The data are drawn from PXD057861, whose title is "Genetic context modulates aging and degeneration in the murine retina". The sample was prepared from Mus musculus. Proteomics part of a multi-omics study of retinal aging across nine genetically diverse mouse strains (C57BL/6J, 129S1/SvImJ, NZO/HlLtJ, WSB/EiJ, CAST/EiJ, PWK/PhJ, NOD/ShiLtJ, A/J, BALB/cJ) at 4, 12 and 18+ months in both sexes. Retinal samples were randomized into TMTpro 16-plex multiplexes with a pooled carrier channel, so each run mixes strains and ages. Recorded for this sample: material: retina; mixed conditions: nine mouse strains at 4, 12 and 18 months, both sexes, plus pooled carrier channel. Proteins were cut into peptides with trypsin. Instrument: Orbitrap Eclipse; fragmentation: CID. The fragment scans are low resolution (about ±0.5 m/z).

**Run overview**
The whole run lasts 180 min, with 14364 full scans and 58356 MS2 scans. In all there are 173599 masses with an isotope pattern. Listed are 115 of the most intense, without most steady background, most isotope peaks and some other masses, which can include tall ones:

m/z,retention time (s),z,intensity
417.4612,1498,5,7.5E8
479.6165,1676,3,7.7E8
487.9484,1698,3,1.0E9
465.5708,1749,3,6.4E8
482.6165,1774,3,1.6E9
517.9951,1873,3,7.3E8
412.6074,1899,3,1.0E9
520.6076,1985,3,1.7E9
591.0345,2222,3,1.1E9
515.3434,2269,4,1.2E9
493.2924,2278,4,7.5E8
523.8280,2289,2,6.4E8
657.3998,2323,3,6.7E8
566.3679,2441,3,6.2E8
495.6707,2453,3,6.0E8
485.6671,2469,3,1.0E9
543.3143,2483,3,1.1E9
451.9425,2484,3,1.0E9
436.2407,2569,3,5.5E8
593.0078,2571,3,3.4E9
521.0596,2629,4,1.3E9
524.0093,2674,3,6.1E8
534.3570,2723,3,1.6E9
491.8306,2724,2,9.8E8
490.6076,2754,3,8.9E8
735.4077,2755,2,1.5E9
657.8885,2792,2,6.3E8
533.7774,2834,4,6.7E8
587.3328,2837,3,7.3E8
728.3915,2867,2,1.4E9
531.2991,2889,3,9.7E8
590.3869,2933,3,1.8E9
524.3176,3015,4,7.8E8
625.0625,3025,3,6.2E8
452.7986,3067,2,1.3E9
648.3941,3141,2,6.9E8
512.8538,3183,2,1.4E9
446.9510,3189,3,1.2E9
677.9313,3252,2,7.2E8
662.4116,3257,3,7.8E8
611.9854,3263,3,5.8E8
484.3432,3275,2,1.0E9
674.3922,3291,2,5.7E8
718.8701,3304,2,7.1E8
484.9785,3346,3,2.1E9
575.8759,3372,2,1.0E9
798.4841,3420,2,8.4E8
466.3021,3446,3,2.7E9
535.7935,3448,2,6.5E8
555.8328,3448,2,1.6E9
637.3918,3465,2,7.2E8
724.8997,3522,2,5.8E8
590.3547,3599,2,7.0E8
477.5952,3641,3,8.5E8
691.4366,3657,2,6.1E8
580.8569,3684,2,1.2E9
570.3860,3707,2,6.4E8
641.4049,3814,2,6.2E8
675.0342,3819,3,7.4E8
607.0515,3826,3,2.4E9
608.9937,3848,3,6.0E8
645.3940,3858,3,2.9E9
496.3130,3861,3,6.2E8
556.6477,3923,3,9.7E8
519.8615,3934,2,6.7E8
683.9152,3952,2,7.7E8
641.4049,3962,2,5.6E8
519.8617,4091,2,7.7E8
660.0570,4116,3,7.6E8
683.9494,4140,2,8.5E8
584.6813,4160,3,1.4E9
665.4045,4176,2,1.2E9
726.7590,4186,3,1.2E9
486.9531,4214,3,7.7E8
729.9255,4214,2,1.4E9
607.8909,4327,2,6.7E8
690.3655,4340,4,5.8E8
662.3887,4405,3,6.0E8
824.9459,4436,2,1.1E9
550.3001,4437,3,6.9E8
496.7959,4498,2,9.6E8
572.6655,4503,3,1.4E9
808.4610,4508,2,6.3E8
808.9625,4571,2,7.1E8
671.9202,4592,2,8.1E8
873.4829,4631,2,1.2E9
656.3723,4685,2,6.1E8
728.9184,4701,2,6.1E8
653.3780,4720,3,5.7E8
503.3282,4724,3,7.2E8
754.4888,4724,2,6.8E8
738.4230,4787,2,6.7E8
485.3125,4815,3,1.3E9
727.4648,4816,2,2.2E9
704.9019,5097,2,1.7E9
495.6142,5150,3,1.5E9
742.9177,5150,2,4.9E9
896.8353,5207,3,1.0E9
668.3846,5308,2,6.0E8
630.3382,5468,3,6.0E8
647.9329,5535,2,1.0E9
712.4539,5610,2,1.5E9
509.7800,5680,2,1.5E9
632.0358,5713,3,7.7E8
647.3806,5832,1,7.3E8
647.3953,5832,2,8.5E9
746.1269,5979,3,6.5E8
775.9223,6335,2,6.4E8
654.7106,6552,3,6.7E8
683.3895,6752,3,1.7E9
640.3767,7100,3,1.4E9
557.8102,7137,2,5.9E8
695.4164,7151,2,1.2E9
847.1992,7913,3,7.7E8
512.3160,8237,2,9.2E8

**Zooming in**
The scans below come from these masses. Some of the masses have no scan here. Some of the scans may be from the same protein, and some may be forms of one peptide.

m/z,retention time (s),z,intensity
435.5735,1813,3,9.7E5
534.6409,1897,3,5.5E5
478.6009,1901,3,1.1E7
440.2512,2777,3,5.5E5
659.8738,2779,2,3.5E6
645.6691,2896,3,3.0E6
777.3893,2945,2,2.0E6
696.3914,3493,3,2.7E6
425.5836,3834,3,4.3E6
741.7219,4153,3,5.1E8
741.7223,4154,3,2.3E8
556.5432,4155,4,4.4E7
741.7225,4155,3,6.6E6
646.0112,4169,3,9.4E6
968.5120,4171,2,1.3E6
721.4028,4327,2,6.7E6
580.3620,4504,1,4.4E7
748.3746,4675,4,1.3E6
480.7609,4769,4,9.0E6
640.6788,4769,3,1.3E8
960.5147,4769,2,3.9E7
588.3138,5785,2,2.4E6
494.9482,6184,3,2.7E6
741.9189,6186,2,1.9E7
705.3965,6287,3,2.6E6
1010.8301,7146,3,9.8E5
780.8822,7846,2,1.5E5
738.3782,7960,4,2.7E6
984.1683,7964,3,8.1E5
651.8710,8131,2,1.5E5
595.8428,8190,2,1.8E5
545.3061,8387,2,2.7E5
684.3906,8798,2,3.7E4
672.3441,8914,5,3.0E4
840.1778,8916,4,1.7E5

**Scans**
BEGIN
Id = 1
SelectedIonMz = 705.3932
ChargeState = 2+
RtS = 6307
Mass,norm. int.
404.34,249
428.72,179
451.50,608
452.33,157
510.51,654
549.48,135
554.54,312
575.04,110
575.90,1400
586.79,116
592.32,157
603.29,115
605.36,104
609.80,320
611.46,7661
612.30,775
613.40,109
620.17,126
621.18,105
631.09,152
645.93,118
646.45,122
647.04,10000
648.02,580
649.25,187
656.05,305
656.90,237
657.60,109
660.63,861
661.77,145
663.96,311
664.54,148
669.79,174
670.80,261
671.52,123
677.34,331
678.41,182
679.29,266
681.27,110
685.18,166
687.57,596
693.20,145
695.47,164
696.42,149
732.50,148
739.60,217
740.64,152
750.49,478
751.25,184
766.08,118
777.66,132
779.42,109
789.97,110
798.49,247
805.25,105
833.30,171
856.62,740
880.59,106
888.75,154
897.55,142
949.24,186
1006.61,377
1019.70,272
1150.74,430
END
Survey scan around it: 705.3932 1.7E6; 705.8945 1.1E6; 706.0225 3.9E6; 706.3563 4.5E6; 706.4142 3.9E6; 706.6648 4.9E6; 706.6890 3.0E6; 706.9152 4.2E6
Ions assigned:
| m/z | ion |
|---|---|
| 660.63 | b5 |
| 856.62 | b7 |
| 750.49 | y7 |
| 1150.74 | b9 |
| 1006.61 | y11 |
| 554.54 | y5 |
| 1019.70 | b8 |
| 404.34 | b1 |
| 739.60 | b6-H2O |
| 661.77 | b5 13C |
Best hit: (tmtpro)-VGAGAPVYMAAV (90%)
From: Histone H2A type 2-B (H2ac21, Q64522) (or a close relative)

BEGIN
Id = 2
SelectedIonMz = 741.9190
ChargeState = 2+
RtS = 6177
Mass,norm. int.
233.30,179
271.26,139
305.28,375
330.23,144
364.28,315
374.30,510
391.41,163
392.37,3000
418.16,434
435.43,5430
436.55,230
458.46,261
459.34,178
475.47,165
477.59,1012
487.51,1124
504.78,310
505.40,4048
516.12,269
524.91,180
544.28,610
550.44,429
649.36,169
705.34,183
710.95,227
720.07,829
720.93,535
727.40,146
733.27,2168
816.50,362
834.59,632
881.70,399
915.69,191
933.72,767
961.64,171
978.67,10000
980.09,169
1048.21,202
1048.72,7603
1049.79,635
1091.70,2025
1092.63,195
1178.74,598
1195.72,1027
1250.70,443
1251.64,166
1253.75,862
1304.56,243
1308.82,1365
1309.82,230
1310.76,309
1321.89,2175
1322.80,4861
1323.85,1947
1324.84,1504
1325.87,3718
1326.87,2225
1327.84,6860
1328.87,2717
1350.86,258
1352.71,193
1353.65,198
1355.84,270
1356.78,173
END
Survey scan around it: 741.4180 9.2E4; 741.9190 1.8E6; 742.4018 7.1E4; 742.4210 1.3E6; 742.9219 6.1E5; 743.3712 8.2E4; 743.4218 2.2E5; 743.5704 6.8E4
Ions assigned:
| m/z | ion |
|---|---|
| 978.67 | y8 |
| 1048.72 | b7 |
| 435.43 | y3 |
| 505.40 | b2 |
| 392.37 | b1 |
| 733.27 | parent-H2O(2+) |
| 1091.70 | y9 |
| 1308.82 | b9 |
| 487.51 | b2-H2O |
| 1195.72 | b8 |
| 477.59 | a2 |
| 933.72 | b6 |
| 1049.79 | b7 13C |
| 834.59 | b5 |
| 1178.74 | b8-NH3 |
| 550.44 | y4 |
| 881.70 | y7 |
| 816.50 | b5-H2O |
| 364.28 | a1 |
| 1309.82 | b9 13C |
| 436.55 | y3 13C |
| 1092.63 | y9 13C |
Best hit: (tmtpro)-SIPMTVDFIR (99%)
From: Hypoxanthine-guanine phosphoribosyltransferase (Hprt1, P00493)

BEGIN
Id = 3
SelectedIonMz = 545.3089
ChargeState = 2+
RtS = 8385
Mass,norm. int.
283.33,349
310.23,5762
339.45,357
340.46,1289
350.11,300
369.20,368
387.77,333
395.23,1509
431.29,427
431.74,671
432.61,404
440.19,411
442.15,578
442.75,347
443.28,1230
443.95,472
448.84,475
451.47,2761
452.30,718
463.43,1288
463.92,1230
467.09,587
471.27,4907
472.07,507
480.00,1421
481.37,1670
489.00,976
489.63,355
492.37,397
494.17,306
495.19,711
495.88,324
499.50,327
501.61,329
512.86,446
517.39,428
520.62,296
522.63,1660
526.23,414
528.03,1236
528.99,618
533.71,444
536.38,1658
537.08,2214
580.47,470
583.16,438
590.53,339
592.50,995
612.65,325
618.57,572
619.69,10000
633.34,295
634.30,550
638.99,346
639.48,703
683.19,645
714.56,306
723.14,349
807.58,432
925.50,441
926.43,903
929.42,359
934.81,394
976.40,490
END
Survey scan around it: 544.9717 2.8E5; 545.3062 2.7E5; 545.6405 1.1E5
Ions assigned: none
Best hit: unknown

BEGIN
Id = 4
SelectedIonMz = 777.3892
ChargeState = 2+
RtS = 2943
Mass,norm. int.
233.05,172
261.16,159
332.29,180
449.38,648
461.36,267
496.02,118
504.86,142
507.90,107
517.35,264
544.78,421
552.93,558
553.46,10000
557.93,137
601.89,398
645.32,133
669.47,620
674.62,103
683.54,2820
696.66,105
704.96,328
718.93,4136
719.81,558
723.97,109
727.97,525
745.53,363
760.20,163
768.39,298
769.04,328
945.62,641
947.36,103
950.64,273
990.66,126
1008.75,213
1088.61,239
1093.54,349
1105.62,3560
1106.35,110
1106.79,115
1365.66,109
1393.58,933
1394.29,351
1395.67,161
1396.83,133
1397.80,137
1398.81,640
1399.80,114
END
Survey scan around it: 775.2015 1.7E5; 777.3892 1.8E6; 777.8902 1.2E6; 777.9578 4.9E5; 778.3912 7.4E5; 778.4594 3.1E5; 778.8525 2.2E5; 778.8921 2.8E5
Ions assigned:
| m/z | ion |
|---|---|
| 553.46 | b7(2+) |
| 718.93 | b10(2+) |
| 1105.62 | b7 |
| 683.54 | b9(2+) |
| 449.38 | y4 |
| 601.89 | b8(2+) |
| 1093.54 | y10 |
| 768.39 | parent-H2O(2+) |
| 461.36 | b1 |
| 1088.61 | b7-NH3 |
Best hit: (tmtpro)-RPSANC(cam)DPYAV (99%)
From: Glutamine synthetase (Glul, P15105)

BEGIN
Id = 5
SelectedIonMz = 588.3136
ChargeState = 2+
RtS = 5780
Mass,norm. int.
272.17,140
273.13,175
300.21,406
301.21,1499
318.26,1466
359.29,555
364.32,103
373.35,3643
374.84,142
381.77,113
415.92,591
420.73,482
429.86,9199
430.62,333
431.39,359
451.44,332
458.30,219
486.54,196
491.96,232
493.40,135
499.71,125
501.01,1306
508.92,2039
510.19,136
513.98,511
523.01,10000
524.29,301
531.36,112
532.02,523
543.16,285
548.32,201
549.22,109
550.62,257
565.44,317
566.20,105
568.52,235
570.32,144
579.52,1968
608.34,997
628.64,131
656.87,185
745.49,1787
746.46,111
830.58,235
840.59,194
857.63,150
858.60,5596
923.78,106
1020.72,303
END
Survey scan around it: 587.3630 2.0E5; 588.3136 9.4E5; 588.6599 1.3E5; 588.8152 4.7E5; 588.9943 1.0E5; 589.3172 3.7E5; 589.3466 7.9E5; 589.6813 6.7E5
Ions assigned:
| m/z | ion |
|---|---|
| 523.01 | b6(2+) |
| 429.86 | b5(2+) |
| 858.60 | b5 |
| 373.35 | b4(2+) |
| 579.52 | parent-H2O(2+) |
| 745.49 | b4 |
| 301.21 | y2-NH3 |
| 318.26 | y2 |
| 608.34 | b3 |
| 300.21 | y2-H2O |
| 431.39 | y3 |
| 568.52 | y4 |
| 830.58 | a5 |
| 746.46 | b4 13C |
Best hit: (tmtpro)-MGDHLWI (98%)
From: Glutamine synthetase (Glul, P15105)

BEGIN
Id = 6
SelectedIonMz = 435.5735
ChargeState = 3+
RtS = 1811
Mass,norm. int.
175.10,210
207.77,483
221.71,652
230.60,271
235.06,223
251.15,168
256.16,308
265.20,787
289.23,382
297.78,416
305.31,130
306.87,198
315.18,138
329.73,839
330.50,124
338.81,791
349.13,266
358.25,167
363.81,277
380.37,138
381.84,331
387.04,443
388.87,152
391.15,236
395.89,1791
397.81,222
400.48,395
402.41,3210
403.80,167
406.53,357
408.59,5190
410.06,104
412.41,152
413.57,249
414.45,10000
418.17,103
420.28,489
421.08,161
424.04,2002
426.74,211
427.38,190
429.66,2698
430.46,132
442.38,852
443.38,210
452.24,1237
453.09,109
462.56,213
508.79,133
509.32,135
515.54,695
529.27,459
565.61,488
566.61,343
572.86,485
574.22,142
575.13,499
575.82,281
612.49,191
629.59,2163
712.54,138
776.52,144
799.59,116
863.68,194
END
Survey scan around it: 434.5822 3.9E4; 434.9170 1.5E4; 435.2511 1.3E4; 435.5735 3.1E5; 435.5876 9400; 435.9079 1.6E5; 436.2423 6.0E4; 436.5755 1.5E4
Ions assigned:
| m/z | ion |
|---|---|
| 414.45 | a1 |
| 402.41 | y3 |
| 429.66 | parent-H2O(3+) |
| 629.59 | y5 |
| 395.89 | b4(2+) |
| 452.24 | b5(2+) |
| 442.38 | b1 |
| 329.73 | b3-H2O(2+) |
| 338.81 | b3(2+) |
| 515.54 | y4 |
| 529.27 | b2 |
| 289.23 | y2 |
| 443.38 | b1 13C |
| 175.10 | y1 |
Best hit: (tmtpro)-HSM(ox)NILNR (99%)
From: ATP-dependent RNA helicase DDX19A (Ddx19a, Q61655)

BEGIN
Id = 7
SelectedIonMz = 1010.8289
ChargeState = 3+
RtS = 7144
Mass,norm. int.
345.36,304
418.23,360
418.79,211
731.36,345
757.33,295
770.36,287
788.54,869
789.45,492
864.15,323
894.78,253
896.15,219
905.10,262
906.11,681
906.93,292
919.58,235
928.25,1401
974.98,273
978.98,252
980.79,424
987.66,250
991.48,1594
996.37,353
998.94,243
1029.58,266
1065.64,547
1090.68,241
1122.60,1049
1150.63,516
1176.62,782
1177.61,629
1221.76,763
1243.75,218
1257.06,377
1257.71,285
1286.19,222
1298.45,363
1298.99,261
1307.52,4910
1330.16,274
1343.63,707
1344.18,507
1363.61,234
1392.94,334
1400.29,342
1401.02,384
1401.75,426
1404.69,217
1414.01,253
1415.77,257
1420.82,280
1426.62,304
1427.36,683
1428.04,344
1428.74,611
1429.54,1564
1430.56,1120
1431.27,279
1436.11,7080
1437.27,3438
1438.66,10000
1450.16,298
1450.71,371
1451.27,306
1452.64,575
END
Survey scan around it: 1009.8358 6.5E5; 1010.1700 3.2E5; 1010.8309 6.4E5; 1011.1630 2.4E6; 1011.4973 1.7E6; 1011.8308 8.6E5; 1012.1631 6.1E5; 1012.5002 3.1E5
Ions assigned:
| m/z | ion |
|---|---|
| 1307.52 | y23(2+) |
| 991.48 | b7 |
| 928.25 | b14(2+) |
| 788.54 | y7 |
| 1176.62 | y10 |
| 1221.76 | b9 |
| 1428.74 | b23(2+) |
| 1065.64 | b16(2+) |
| 1150.63 | b18(2+) |
| 789.45 | y7 13C |
| 418.23 | b1 |
| 731.36 | y6 |
| 345.36 | y3 |
| 1029.58 | y9 |
| 1090.68 | b8 |
Best hit: (tmtpro)-ITGTNAEVMPAQWEFQIGPC(cam)EGIR with a sodium ion in place of a proton (+21.982 Da) (unlocalised) (90%)
From: Glutamine synthetase (Glul, P15105)

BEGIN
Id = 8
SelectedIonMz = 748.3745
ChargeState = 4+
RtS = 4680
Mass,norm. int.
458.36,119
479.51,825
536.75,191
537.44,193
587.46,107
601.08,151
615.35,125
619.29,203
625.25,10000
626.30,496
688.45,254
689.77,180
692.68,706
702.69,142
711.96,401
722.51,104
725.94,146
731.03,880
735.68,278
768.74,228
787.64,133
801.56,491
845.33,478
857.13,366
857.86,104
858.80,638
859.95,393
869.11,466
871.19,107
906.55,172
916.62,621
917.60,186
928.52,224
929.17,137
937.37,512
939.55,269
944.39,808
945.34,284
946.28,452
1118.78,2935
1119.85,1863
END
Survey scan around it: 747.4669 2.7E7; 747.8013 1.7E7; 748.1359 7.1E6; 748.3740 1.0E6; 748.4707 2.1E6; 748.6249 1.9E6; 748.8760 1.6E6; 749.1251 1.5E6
Ions assigned:
| m/z | ion |
|---|---|
| 625.25 | b13(3+) |
| 1118.78 | y10 |
| 1119.85 | y10 13C |
| 731.03 | y19(3+) |
| 692.68 | y18(3+) |
| 858.80 | y8 |
| 916.62 | b5 |
| 937.37 | b13(2+) |
| 801.56 | b4 |
| 859.95 | y8 13C |
| 917.60 | b5 13C |
Best hit: (tmtpro)-GYFEDRRPSANC(cam)DPYAVTEAIVR (99%)
From: Glutamine synthetase (Glul, P15105)

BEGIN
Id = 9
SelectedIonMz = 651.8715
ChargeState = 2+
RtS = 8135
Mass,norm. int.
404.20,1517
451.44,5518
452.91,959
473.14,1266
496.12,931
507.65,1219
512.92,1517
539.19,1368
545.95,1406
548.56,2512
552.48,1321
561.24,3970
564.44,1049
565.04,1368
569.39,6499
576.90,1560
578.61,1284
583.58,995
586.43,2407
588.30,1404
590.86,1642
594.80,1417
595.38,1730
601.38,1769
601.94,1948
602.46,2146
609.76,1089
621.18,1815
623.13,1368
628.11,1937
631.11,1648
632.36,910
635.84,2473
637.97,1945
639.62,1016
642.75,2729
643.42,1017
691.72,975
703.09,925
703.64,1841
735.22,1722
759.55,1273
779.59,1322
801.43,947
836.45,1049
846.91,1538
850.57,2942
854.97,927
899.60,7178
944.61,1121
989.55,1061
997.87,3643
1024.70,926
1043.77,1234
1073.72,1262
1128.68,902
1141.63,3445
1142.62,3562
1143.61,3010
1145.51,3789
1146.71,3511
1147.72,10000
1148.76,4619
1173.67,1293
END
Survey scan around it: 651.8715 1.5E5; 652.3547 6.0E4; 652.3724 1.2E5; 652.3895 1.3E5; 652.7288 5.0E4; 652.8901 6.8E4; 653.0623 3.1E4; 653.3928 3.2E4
Ions assigned:
| m/z | ion |
|---|---|
| 899.60 | y6 |
| 997.87 | b5 |
| 850.57 | b4 |
| 703.64 | b3 |
| 1128.68 | b6 |
Best hit: (tmtpro)-VWLFFMR (90%)
From: Pre-mRNA-processing-splicing factor 8 (Prpf8, Q99PV0)

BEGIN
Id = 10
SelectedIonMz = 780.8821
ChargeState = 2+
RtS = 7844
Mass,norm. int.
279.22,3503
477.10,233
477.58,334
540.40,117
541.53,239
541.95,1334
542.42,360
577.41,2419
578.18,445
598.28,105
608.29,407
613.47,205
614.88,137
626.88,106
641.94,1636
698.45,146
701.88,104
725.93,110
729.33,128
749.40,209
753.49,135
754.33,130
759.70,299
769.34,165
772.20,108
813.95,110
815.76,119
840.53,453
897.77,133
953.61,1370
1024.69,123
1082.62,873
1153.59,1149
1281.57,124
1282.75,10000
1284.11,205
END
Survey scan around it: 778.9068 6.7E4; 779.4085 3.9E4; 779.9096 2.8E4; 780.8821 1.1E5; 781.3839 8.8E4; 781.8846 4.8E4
Ions assigned:
| m/z | ion |
|---|---|
| 1282.75 | b9 |
| 279.22 | y2 |
| 953.61 | b6 |
| 1153.59 | b8 |
| 1082.62 | b7 |
| 840.53 | b5 |
| 608.29 | y5 |
| 698.45 | b3 |
Best hit: (tmtpro)-DFMAALEAEPY (99%)
From: Microtubule-associated protein 4 (Map4, P27546)

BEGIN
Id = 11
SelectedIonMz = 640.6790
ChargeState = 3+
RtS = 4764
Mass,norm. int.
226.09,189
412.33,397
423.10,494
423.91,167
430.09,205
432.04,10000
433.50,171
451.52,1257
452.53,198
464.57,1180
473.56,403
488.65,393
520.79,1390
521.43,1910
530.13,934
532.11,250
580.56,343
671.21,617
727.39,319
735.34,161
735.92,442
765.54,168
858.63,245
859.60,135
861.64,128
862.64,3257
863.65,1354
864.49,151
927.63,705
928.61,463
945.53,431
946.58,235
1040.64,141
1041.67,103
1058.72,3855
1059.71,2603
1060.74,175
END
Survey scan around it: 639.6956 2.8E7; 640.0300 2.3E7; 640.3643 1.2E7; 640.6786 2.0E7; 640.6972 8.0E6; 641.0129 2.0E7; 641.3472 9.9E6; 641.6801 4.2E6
Ions assigned:
| m/z | ion |
|---|---|
| 432.04 | y5(2+) |
| 1058.72 | b6 |
| 862.64 | y5 |
| 1059.71 | b6 13C |
| 520.79 | b6-H2O(2+) |
| 863.65 | y5 13C |
| 451.52 | y1 |
| 464.57 | b5-H2O(2+) |
| 530.13 | b6(2+) |
| 927.63 | b5-H2O |
| 671.21 | b9(2+) |
| 423.10 | y5-H2O(2+) |
| 945.53 | b5 |
| 473.56 | b5(2+) |
| 488.65 | y6(2+) |
| 580.56 | y2 |
| 532.11 | y7(2+) |
| 858.63 | b4 |
| 946.58 | b5 13C |
| 452.53 | y1 13C |
| 859.60 | b4 13C |
Best hit: (tmtpro)-QMYMSLPQGEK(tmtpro) (99%)
From: Glutamine synthetase (Glul, P15105)

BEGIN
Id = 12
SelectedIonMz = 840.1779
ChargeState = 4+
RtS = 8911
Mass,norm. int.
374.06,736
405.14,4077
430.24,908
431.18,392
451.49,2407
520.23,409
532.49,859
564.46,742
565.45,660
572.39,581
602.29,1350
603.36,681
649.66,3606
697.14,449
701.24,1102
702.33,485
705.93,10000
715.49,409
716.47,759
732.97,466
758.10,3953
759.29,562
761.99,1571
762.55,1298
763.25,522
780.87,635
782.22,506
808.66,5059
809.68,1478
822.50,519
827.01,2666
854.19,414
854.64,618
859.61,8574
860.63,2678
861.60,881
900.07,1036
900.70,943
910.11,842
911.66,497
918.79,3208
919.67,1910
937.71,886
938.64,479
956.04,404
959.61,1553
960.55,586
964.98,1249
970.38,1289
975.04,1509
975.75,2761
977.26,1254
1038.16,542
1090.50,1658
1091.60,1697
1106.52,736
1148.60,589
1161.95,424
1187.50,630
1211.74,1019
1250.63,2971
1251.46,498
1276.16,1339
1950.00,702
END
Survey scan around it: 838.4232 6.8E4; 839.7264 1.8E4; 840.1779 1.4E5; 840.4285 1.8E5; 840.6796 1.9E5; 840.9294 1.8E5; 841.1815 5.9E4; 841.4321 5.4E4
Ions assigned:
| m/z | ion |
|---|---|
| 859.61 | b5 |
| 808.66 | y4 |
| 405.14 | y4(2+) |
| 649.66 | b3 |
| 918.79 | b13(2+) |
| 860.63 | b5 13C |
| 451.49 | y1 |
| 761.99 | y10(2+) |
| 975.04 | b14(2+) |
| 809.68 | y4 13C |
| 964.98 | y13(2+) |
| 900.07 | y12(2+) |
| 937.71 | y5 |
| 564.46 | y2 |
| 1161.95 | b17(2+) |
| 854.19 | b12(2+) |
| 520.23 | b2 |
Best hit: (tmtpro)-SQEPLPDDDEEFELPEFVEPFLK(tmtpro) (99%)
From: Pre-mRNA-processing-splicing factor 8 (Prpf8, Q99PV0)

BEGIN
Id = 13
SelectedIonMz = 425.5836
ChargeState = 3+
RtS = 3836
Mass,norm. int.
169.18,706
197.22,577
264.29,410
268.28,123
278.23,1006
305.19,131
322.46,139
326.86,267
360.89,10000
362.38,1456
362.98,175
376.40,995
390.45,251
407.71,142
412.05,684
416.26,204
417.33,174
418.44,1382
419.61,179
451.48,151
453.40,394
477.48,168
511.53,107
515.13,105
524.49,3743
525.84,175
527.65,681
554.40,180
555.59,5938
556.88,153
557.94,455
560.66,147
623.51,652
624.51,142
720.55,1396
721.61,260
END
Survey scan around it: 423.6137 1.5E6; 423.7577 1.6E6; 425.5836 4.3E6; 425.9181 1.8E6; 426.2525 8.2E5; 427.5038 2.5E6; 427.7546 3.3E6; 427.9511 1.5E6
Ions assigned:
| m/z | ion |
|---|---|
| 360.89 | y6(2+) |
| 555.59 | b2 |
| 524.49 | y4 |
| 720.55 | y6 |
| 418.44 | b1 |
| 278.23 | b2(2+) |
| 376.40 | b4(2+) |
| 412.05 | b5(2+) |
| 527.65 | a2 |
| 623.51 | y5 |
| 453.40 | y3 |
| 326.86 | b3(2+) |
| 721.61 | y6 13C |
| 390.45 | a1 |
| 419.61 | b1 13C |
| 624.51 | y5 13C |
Best hit: (tmtpro)-LHPVAMFR (99%)
From: Glutamine synthetase (Glul, P15105)

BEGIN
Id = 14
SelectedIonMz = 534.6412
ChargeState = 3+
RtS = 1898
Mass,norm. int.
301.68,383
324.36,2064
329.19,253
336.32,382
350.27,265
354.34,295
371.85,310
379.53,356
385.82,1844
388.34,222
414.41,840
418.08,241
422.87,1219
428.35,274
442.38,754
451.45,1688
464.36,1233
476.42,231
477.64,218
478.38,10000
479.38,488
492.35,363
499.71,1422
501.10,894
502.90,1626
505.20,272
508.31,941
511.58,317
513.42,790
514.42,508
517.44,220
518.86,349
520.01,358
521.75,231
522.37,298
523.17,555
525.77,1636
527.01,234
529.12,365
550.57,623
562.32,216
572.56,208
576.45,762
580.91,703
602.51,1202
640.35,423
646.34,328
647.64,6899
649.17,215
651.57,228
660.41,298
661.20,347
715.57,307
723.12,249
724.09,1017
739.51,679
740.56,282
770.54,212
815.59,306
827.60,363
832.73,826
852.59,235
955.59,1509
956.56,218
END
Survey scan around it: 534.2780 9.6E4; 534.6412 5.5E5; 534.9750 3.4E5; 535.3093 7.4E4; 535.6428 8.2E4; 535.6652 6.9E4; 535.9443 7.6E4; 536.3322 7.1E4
Ions assigned:
| m/z | ion |
|---|---|
| 478.38 | b6(2+) |
| 647.64 | y3 |
| 324.36 | y3(2+) |
| 385.82 | b4(2+) |
| 451.45 | y1 |
| 955.59 | b6 |
| 602.51 | b2 |
| 501.10 | y7(2+) |
| 414.41 | a1 or b5(2+) |
| 832.73 | y5 |
| 576.45 | b8(2+) |
| 442.38 | b1 |
| 550.57 | y2 |
| 827.60 | b5 |
| 956.56 | b6 13C |
| 770.54 | b4 |
Best hit: (tmtpro)-HC(cam)PAGQPVK(tmtpro) (99%)
From: Pre-mRNA-processing-splicing factor 8 (Prpf8, Q99PV0)

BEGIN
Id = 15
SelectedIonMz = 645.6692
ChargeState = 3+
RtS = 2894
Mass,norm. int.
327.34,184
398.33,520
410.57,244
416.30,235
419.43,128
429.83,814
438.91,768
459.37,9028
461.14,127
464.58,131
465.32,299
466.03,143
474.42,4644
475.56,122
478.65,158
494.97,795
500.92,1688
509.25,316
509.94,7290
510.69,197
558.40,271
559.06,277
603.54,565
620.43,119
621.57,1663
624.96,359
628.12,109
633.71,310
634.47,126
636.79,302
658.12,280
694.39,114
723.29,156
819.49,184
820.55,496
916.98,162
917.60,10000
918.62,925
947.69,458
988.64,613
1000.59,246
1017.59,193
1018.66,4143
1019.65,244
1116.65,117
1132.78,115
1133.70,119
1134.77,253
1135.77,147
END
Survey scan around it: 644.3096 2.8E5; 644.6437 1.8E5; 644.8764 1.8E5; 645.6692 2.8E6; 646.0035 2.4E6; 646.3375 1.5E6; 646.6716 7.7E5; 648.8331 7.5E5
Ions assigned:
| m/z | ion |
|---|---|
| 917.60 | y9 |
| 459.37 | y9(2+) |
| 509.94 | b8(2+) |
| 474.42 | b7(2+) |
| 1018.66 | b8 |
| 500.92 | b8-H2O(2+) |
| 621.57 | b3 |
| 918.62 | y9 13C |
| 429.83 | b6-H2O(2+) |
| 494.97 | y10(2+) |
| 438.91 | b6(2+) |
| 988.64 | y10 |
| 603.54 | b3-H2O |
| 820.55 | y8 |
| 947.69 | b7 |
| 633.71 | b11-H2O(2+) |
| 658.12 | y14(2+) |
| 558.40 | b9(2+) |
| 1000.59 | b8-H2O |
| 1019.65 | b8 13C |
| 1116.65 | y12 |
Best hit: (tmtpro)-NTTPTGAAPPAGMTSTR (99%)
From: Microtubule-associated protein 4 (Map4, P27546)

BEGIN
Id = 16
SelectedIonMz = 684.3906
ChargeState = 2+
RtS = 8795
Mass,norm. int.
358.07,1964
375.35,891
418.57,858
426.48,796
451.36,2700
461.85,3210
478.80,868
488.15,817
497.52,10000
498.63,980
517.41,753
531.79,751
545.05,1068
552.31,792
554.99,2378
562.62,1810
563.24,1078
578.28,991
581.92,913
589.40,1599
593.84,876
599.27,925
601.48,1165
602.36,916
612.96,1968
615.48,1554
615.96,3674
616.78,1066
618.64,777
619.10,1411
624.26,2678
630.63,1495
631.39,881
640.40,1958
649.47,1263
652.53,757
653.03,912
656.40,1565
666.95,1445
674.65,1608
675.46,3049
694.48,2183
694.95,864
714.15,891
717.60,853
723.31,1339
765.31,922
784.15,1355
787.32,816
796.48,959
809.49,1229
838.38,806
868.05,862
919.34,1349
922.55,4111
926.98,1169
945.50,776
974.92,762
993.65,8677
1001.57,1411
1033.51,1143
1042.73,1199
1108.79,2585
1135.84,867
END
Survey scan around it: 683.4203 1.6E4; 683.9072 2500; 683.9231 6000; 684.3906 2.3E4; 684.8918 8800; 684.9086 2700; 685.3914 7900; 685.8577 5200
Ions assigned:
| m/z | ion |
|---|---|
| 993.65 | b6 |
| 922.55 | b5 |
| 675.46 | parent-H2O(2+) |
| 1108.79 | b7 |
| 694.48 | b3 |
| 656.40 | y6-H2O |
| 809.49 | b4 |
| 375.35 | y3 |
Best hit: (tmtpro)-LLYDLADQL (99%)
From: Electron transfer flavoprotein subunit alpha, mitochondrial (Etfa, Q99LC5)

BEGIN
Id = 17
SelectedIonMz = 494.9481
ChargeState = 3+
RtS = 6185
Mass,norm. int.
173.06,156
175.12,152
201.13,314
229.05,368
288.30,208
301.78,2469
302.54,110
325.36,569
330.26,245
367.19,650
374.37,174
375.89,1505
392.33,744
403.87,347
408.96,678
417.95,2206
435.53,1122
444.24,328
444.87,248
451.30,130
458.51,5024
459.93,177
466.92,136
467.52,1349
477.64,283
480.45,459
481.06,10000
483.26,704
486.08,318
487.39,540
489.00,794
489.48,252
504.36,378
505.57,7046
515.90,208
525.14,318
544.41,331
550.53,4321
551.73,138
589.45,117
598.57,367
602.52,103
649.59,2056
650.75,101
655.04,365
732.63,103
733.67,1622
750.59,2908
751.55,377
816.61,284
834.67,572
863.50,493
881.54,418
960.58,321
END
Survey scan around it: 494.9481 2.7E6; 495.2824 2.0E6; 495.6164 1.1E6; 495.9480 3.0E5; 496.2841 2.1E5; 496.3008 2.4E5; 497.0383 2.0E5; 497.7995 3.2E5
Same neutral mass as scan 2, in a different charge state and at about the same time. Shared peaks include that scan's b1, b2, b5, y3, y4 and y7.
Ions assigned:
| m/z | ion |
|---|---|
| 481.06 | y8-H2O(2+) |
| 505.57 | b2 |
| 458.51 | b6-H2O(2+) |
| 550.53 | y4 |
| 750.59 | y6 |
| 301.78 | b3(2+) |
| 417.95 | b5(2+) |
| 649.59 | y5 |
| 733.67 | b4 |
| 375.89 | y6(2+) |
| 467.52 | b6(2+) |
| 435.53 | y3 |
| 392.33 | b1 |
| 408.96 | b5-H2O(2+) |
| 834.67 | b5 |
| 325.36 | y5(2+) |
| 881.54 | y7 |
| 751.55 | y6 13C |
| 598.57 | b8(2+) |
| 655.04 | b9(2+) |
| 525.14 | b7(2+) |
| 477.64 | a2 |
| 288.30 | y2 |
| 650.75 | y5 13C |
Best hit: (tmtpro)-SIPMTVDFIR (99%)
From: Hypoxanthine-guanine phosphoribosyltransferase (Hprt1, P00493)

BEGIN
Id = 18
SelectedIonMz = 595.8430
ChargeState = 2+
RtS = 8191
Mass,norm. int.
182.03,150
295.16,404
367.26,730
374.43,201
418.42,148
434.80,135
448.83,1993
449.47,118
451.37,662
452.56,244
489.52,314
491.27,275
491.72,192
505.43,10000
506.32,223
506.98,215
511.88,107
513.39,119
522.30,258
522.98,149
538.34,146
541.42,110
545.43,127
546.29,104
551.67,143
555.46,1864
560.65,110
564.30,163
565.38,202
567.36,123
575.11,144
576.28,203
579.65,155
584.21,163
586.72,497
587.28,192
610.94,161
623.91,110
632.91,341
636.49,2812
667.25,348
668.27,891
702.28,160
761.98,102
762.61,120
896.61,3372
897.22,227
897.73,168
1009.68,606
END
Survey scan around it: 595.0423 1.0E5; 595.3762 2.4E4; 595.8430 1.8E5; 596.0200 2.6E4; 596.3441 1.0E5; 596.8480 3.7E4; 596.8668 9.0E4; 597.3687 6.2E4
Ions assigned:
| m/z | ion |
|---|---|
| 896.61 | b5 |
| 636.49 | b3 |
| 555.46 | y4 |
| 1009.68 | b6 |
| 295.16 | y2 |
| 489.52 | b2 |
Best hit: (tmtpro)-IAFPYLY (95%)
From: Pre-mRNA-processing-splicing factor 8 (Prpf8, Q99PV0)

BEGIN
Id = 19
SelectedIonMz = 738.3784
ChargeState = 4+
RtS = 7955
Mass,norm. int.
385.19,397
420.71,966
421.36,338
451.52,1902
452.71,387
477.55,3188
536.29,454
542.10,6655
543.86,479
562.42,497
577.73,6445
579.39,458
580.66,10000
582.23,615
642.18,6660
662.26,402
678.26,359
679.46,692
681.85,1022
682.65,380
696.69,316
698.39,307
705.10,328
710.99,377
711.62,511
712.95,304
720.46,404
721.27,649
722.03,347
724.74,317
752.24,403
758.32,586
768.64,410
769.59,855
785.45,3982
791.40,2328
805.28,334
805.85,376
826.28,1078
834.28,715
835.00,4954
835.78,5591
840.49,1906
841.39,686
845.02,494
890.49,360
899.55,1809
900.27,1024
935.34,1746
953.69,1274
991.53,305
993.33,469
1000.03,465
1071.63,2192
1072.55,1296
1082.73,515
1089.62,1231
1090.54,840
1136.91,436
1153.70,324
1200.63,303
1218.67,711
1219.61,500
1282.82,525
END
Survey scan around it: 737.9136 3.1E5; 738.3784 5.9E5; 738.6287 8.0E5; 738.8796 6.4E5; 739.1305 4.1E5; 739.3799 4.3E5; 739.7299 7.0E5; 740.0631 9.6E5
Against scan 10, the neutral mass is about 1389.73 Da heavier. Shared peaks include scan 10's b3, b5, b6, b7, b8 and b9.
Ions assigned:
| m/z | ion |
|---|---|
| 580.66 | y2 |
| 642.18 | b9(2+) |
| 542.10 | b7(2+) |
| 577.73 | b8(2+) |
| 835.00 | y12(2+) |
| 477.55 | b6(2+) |
| 840.49 | b5 |
| 451.52 | y1 |
| 899.55 | y13(2+) |
| 935.34 | y14(2+) |
| 953.69 | b6 |
| 826.28 | y12-H2O(2+) |
| 769.59 | b4 |
| 679.46 | y3 |
| 841.39 | b5 13C |
| 1282.82 | b9 |
| 1082.73 | b7 |
| 993.33 | b15(2+) |
| 452.71 | y1 13C |
| 705.10 | y10(2+) |
| 1153.70 | b8 |
| 698.39 | b3 |
Best hit: (tmtpro)-DFMAALEAEPYDDIVGETVEK(tmtpro) (99%)
From: Microtubule-associated protein 4 (Map4, P27546)

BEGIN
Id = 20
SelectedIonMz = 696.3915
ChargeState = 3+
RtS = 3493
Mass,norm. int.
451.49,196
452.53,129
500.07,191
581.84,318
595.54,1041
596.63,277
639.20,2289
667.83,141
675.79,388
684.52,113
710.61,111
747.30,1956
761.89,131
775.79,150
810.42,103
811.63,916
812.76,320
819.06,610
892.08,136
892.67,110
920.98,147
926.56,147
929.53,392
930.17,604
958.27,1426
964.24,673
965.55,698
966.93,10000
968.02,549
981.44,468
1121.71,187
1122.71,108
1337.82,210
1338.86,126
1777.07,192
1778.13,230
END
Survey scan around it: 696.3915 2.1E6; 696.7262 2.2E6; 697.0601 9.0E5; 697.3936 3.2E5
Ions assigned:
| m/z | ion |
|---|---|
| 639.20 | b5(2+) |
| 747.30 | b7(2+) |
| 595.54 | y3 |
| 811.63 | y5 |
| 812.76 | y5 13C |
| 581.84 | b4(2+) |
| 596.63 | y3 13C |
| 451.49 | y1 |
| 926.56 | y6 |
Best hit: (tmtpro)-FNK(tmtpro)YDTDGSK(tmtpro) (99%)
From: Actin-related protein 3 (Actr3, Q99JY9)

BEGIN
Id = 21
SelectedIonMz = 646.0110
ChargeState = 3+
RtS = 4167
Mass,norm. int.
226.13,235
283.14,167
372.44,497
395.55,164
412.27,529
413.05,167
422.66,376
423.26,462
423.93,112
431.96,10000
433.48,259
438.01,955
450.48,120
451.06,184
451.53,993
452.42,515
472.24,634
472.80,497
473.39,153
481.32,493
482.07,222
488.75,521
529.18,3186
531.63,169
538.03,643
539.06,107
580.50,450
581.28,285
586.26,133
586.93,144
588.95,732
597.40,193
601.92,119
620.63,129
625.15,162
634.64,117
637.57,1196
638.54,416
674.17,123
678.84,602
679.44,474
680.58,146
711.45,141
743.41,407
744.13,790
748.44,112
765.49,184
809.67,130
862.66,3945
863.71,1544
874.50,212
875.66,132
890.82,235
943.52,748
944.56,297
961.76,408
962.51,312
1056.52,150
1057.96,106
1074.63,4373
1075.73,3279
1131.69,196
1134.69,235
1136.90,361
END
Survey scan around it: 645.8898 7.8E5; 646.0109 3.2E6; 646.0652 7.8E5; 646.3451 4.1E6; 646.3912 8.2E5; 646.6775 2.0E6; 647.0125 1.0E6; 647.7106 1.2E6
Against scan 11, the neutral mass is about 16.00 Da heavier. Recurring here: scan 11's y1, y5 and y5(2+). Moved by the same mass, divided by the ion's charge: that scan's b4 to 874.50, b5(2+) to 481.32, b6 to 1074.63, b6(2+) to 538.03.
Ions assigned:
| m/z | ion |
|---|---|
| 431.96 | y5(2+) |
| 1074.63 | b6 |
| 862.66 | y5 |
| 1075.73 | b6 13C |
| 529.18 | b6-H2O(2+) |
| 863.71 | y5 13C |
| 637.57 | y3 |
| 451.53 | y1 |
| 438.01 | b4(2+) |
| 538.03 | b6(2+) |
| 481.32 | b5(2+) |
| 638.54 | y3 13C |
| 874.50 | b4 |
| 875.66 | b4 13C |
Best hit: (tmtpro)-QM(ox)YMSLPQGEK(tmtpro) (85%); alternatively (tmtpro)-QMYM(ox)SLPQGEK(tmtpro) (10%)
The site of the modification is ambiguous.
From: Glutamine synthetase (Glul, P15105)

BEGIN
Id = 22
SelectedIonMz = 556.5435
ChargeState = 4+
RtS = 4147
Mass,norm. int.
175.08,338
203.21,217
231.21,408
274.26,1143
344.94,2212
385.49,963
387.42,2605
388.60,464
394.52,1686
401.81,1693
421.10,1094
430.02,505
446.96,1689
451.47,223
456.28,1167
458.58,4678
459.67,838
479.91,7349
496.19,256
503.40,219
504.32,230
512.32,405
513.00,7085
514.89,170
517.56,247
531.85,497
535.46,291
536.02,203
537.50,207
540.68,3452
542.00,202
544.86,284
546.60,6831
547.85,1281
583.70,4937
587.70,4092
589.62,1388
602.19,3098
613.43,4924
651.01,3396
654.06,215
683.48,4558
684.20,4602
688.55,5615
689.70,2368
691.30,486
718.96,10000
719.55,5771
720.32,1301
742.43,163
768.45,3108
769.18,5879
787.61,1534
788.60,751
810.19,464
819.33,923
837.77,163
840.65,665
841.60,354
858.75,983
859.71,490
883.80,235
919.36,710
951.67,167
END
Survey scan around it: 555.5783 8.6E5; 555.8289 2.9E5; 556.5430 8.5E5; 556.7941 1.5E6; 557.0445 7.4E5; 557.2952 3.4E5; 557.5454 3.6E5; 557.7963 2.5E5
Against scan 4, this peptide measures about 669.38 Da heavier. Recurring here: that scan's b8(2+), b9(2+) and b10(2+).
Ions assigned:
| m/z | ion |
|---|---|
| 718.96 | b10(2+) |
| 688.55 | y6 |
| 458.58 | y4 |
| 683.48 | b9(2+) |
| 768.45 | b11(2+) |
| 602.19 | b8(2+) |
| 387.42 | y3 |
| 689.70 | y6 13C |
| 344.94 | y6(2+) |
| 394.52 | y7(2+) |
| 787.61 | y7 |
| 274.26 | y2 |
| 421.10 | y8-H2O(2+) |
| 858.75 | y8 |
| 819.33 | b12(2+) |
| 459.67 | y4 13C |
| 788.60 | y7 13C |
| 840.65 | y8-H2O |
| 430.02 | y8(2+) |
| 859.71 | y8 13C |
| 388.60 | y3 13C |
| 883.80 | b13(2+) |
Best hit: (tmtpro)-RPSANC(cam)DPYAVTEAIVR (99%)
From: Glutamine synthetase (Glul, P15105)

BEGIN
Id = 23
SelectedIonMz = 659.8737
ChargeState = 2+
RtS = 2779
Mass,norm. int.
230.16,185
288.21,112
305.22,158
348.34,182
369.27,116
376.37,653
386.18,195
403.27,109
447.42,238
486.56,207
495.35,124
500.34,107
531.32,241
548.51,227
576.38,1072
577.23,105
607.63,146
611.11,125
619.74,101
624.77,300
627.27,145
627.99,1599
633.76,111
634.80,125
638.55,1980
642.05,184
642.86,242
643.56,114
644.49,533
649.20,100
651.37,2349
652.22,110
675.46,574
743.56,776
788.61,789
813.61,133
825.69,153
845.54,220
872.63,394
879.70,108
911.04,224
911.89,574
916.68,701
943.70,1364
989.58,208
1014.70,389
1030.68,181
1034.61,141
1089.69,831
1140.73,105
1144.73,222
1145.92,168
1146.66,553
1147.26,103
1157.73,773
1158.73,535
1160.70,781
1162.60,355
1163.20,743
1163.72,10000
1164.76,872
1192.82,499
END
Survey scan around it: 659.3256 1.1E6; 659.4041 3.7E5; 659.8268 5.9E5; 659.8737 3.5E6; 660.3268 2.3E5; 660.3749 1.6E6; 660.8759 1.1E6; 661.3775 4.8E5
Ions assigned:
| m/z | ion |
|---|---|
| 943.70 | y8 |
| 576.38 | b3 |
| 788.61 | b5 |
| 743.56 | y6 |
| 916.68 | b6 |
| 376.37 | b1 |
| 675.46 | b4 |
| 644.49 | y5 |
| 872.63 | y7 |
| 531.32 | y4 |
| 447.42 | b2 |
| 548.51 | a3 |
| 1144.73 | b8 |
| 1030.68 | b7 |
| 1145.92 | b8 13C |
| 577.23 | b3 13C |
Best hit: (tmtpro)-AAEVLQNNR (99%)
From: NEDD8-conjugating enzyme Ubc12 (Ube2m, P61082)

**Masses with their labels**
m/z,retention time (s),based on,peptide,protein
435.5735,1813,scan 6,(tmtpro)-HSM(ox)NILNR,Ddx19a
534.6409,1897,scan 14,(tmtpro)-HC(cam)PAGQPVK(tmtpro),Prpf8
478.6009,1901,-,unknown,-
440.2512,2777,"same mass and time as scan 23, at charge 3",(tmtpro)-AAEVLQNNR,Ube2m
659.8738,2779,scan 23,(tmtpro)-AAEVLQNNR,Ube2m
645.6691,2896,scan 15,(tmtpro)-NTTPTGAAPPAGMTSTR,Map4
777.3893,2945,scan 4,(tmtpro)-RPSANC(cam)DPYAV,Glul
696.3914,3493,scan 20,(tmtpro)-FNK(tmtpro)YDTDGSK(tmtpro),Actr3
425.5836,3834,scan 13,(tmtpro)-LHPVAMFR,Glul
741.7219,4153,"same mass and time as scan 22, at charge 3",(tmtpro)-RPSANC(cam)DPYAVTEAIVR,Glul
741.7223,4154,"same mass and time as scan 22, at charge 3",(tmtpro)-RPSANC(cam)DPYAVTEAIVR,Glul
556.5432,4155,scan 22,(tmtpro)-RPSANC(cam)DPYAVTEAIVR,Glul
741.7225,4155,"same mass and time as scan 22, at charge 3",(tmtpro)-RPSANC(cam)DPYAVTEAIVR,Glul
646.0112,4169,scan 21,(tmtpro)-QM(ox)YMSLPQGEK(tmtpro) (site uncertain),Glul
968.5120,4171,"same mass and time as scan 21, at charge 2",(tmtpro)-QM(ox)YMSLPQGEK(tmtpro) (site uncertain),Glul
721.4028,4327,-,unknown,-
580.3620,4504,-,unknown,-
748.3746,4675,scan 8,(tmtpro)-GYFEDRRPSANC(cam)DPYAVTEAIVR,Glul
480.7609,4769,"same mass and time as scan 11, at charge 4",(tmtpro)-QMYMSLPQGEK(tmtpro),Glul
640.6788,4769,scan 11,(tmtpro)-QMYMSLPQGEK(tmtpro),Glul
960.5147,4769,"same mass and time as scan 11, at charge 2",(tmtpro)-QMYMSLPQGEK(tmtpro),Glul
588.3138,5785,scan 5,(tmtpro)-MGDHLWI,Glul
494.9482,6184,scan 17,(tmtpro)-SIPMTVDFIR,Hprt1
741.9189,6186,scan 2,(tmtpro)-SIPMTVDFIR,Hprt1
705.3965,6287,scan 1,(tmtpro)-VGAGAPVYMAAV,H2ac21 (or a close relative)
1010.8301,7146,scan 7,"(tmtpro)-ITGTNAEVMPAQWEFQIGPC(cam)EGIR plus a sodium ion in place of a proton (+21.982 Da), site not determined",Glul
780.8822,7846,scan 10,(tmtpro)-DFMAALEAEPY,Map4
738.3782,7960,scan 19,(tmtpro)-DFMAALEAEPYDDIVGETVEK(tmtpro),Map4
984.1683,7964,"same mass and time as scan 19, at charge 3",(tmtpro)-DFMAALEAEPYDDIVGETVEK(tmtpro),Map4
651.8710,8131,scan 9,(tmtpro)-VWLFFMR,Prpf8
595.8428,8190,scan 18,(tmtpro)-IAFPYLY,Prpf8
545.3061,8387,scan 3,unknown,-
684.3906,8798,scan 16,(tmtpro)-LLYDLADQL,Etfa
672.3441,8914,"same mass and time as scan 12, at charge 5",(tmtpro)-SQEPLPDDDEEFELPEFVEPFLK(tmtpro),Prpf8
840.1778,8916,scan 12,(tmtpro)-SQEPLPDDDEEFELPEFVEPFLK(tmtpro),Prpf8

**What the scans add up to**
- Scans 4, 5, 7, 8, 11, 13, 21 and 22: 7 peptides of Glutamine synthetase (Glul, P15105). These scans cover residues 15-25, 79-86, 190-220 and 335-357 of its 373 residues.
- Scans 9, 12, 14 and 18: 4 peptides of Pre-mRNA-processing-splicing factor 8 (Prpf8, Q99PV0). These scans cover residues 314-320, 367-389, 434-442 and 636-642 of its 2335 residues.
- Scans 10, 15 and 19: 3 peptides of Microtubule-associated protein 4 (Map4, P27546). These scans cover residues 24-44 and 845-861 of its 1125 residues.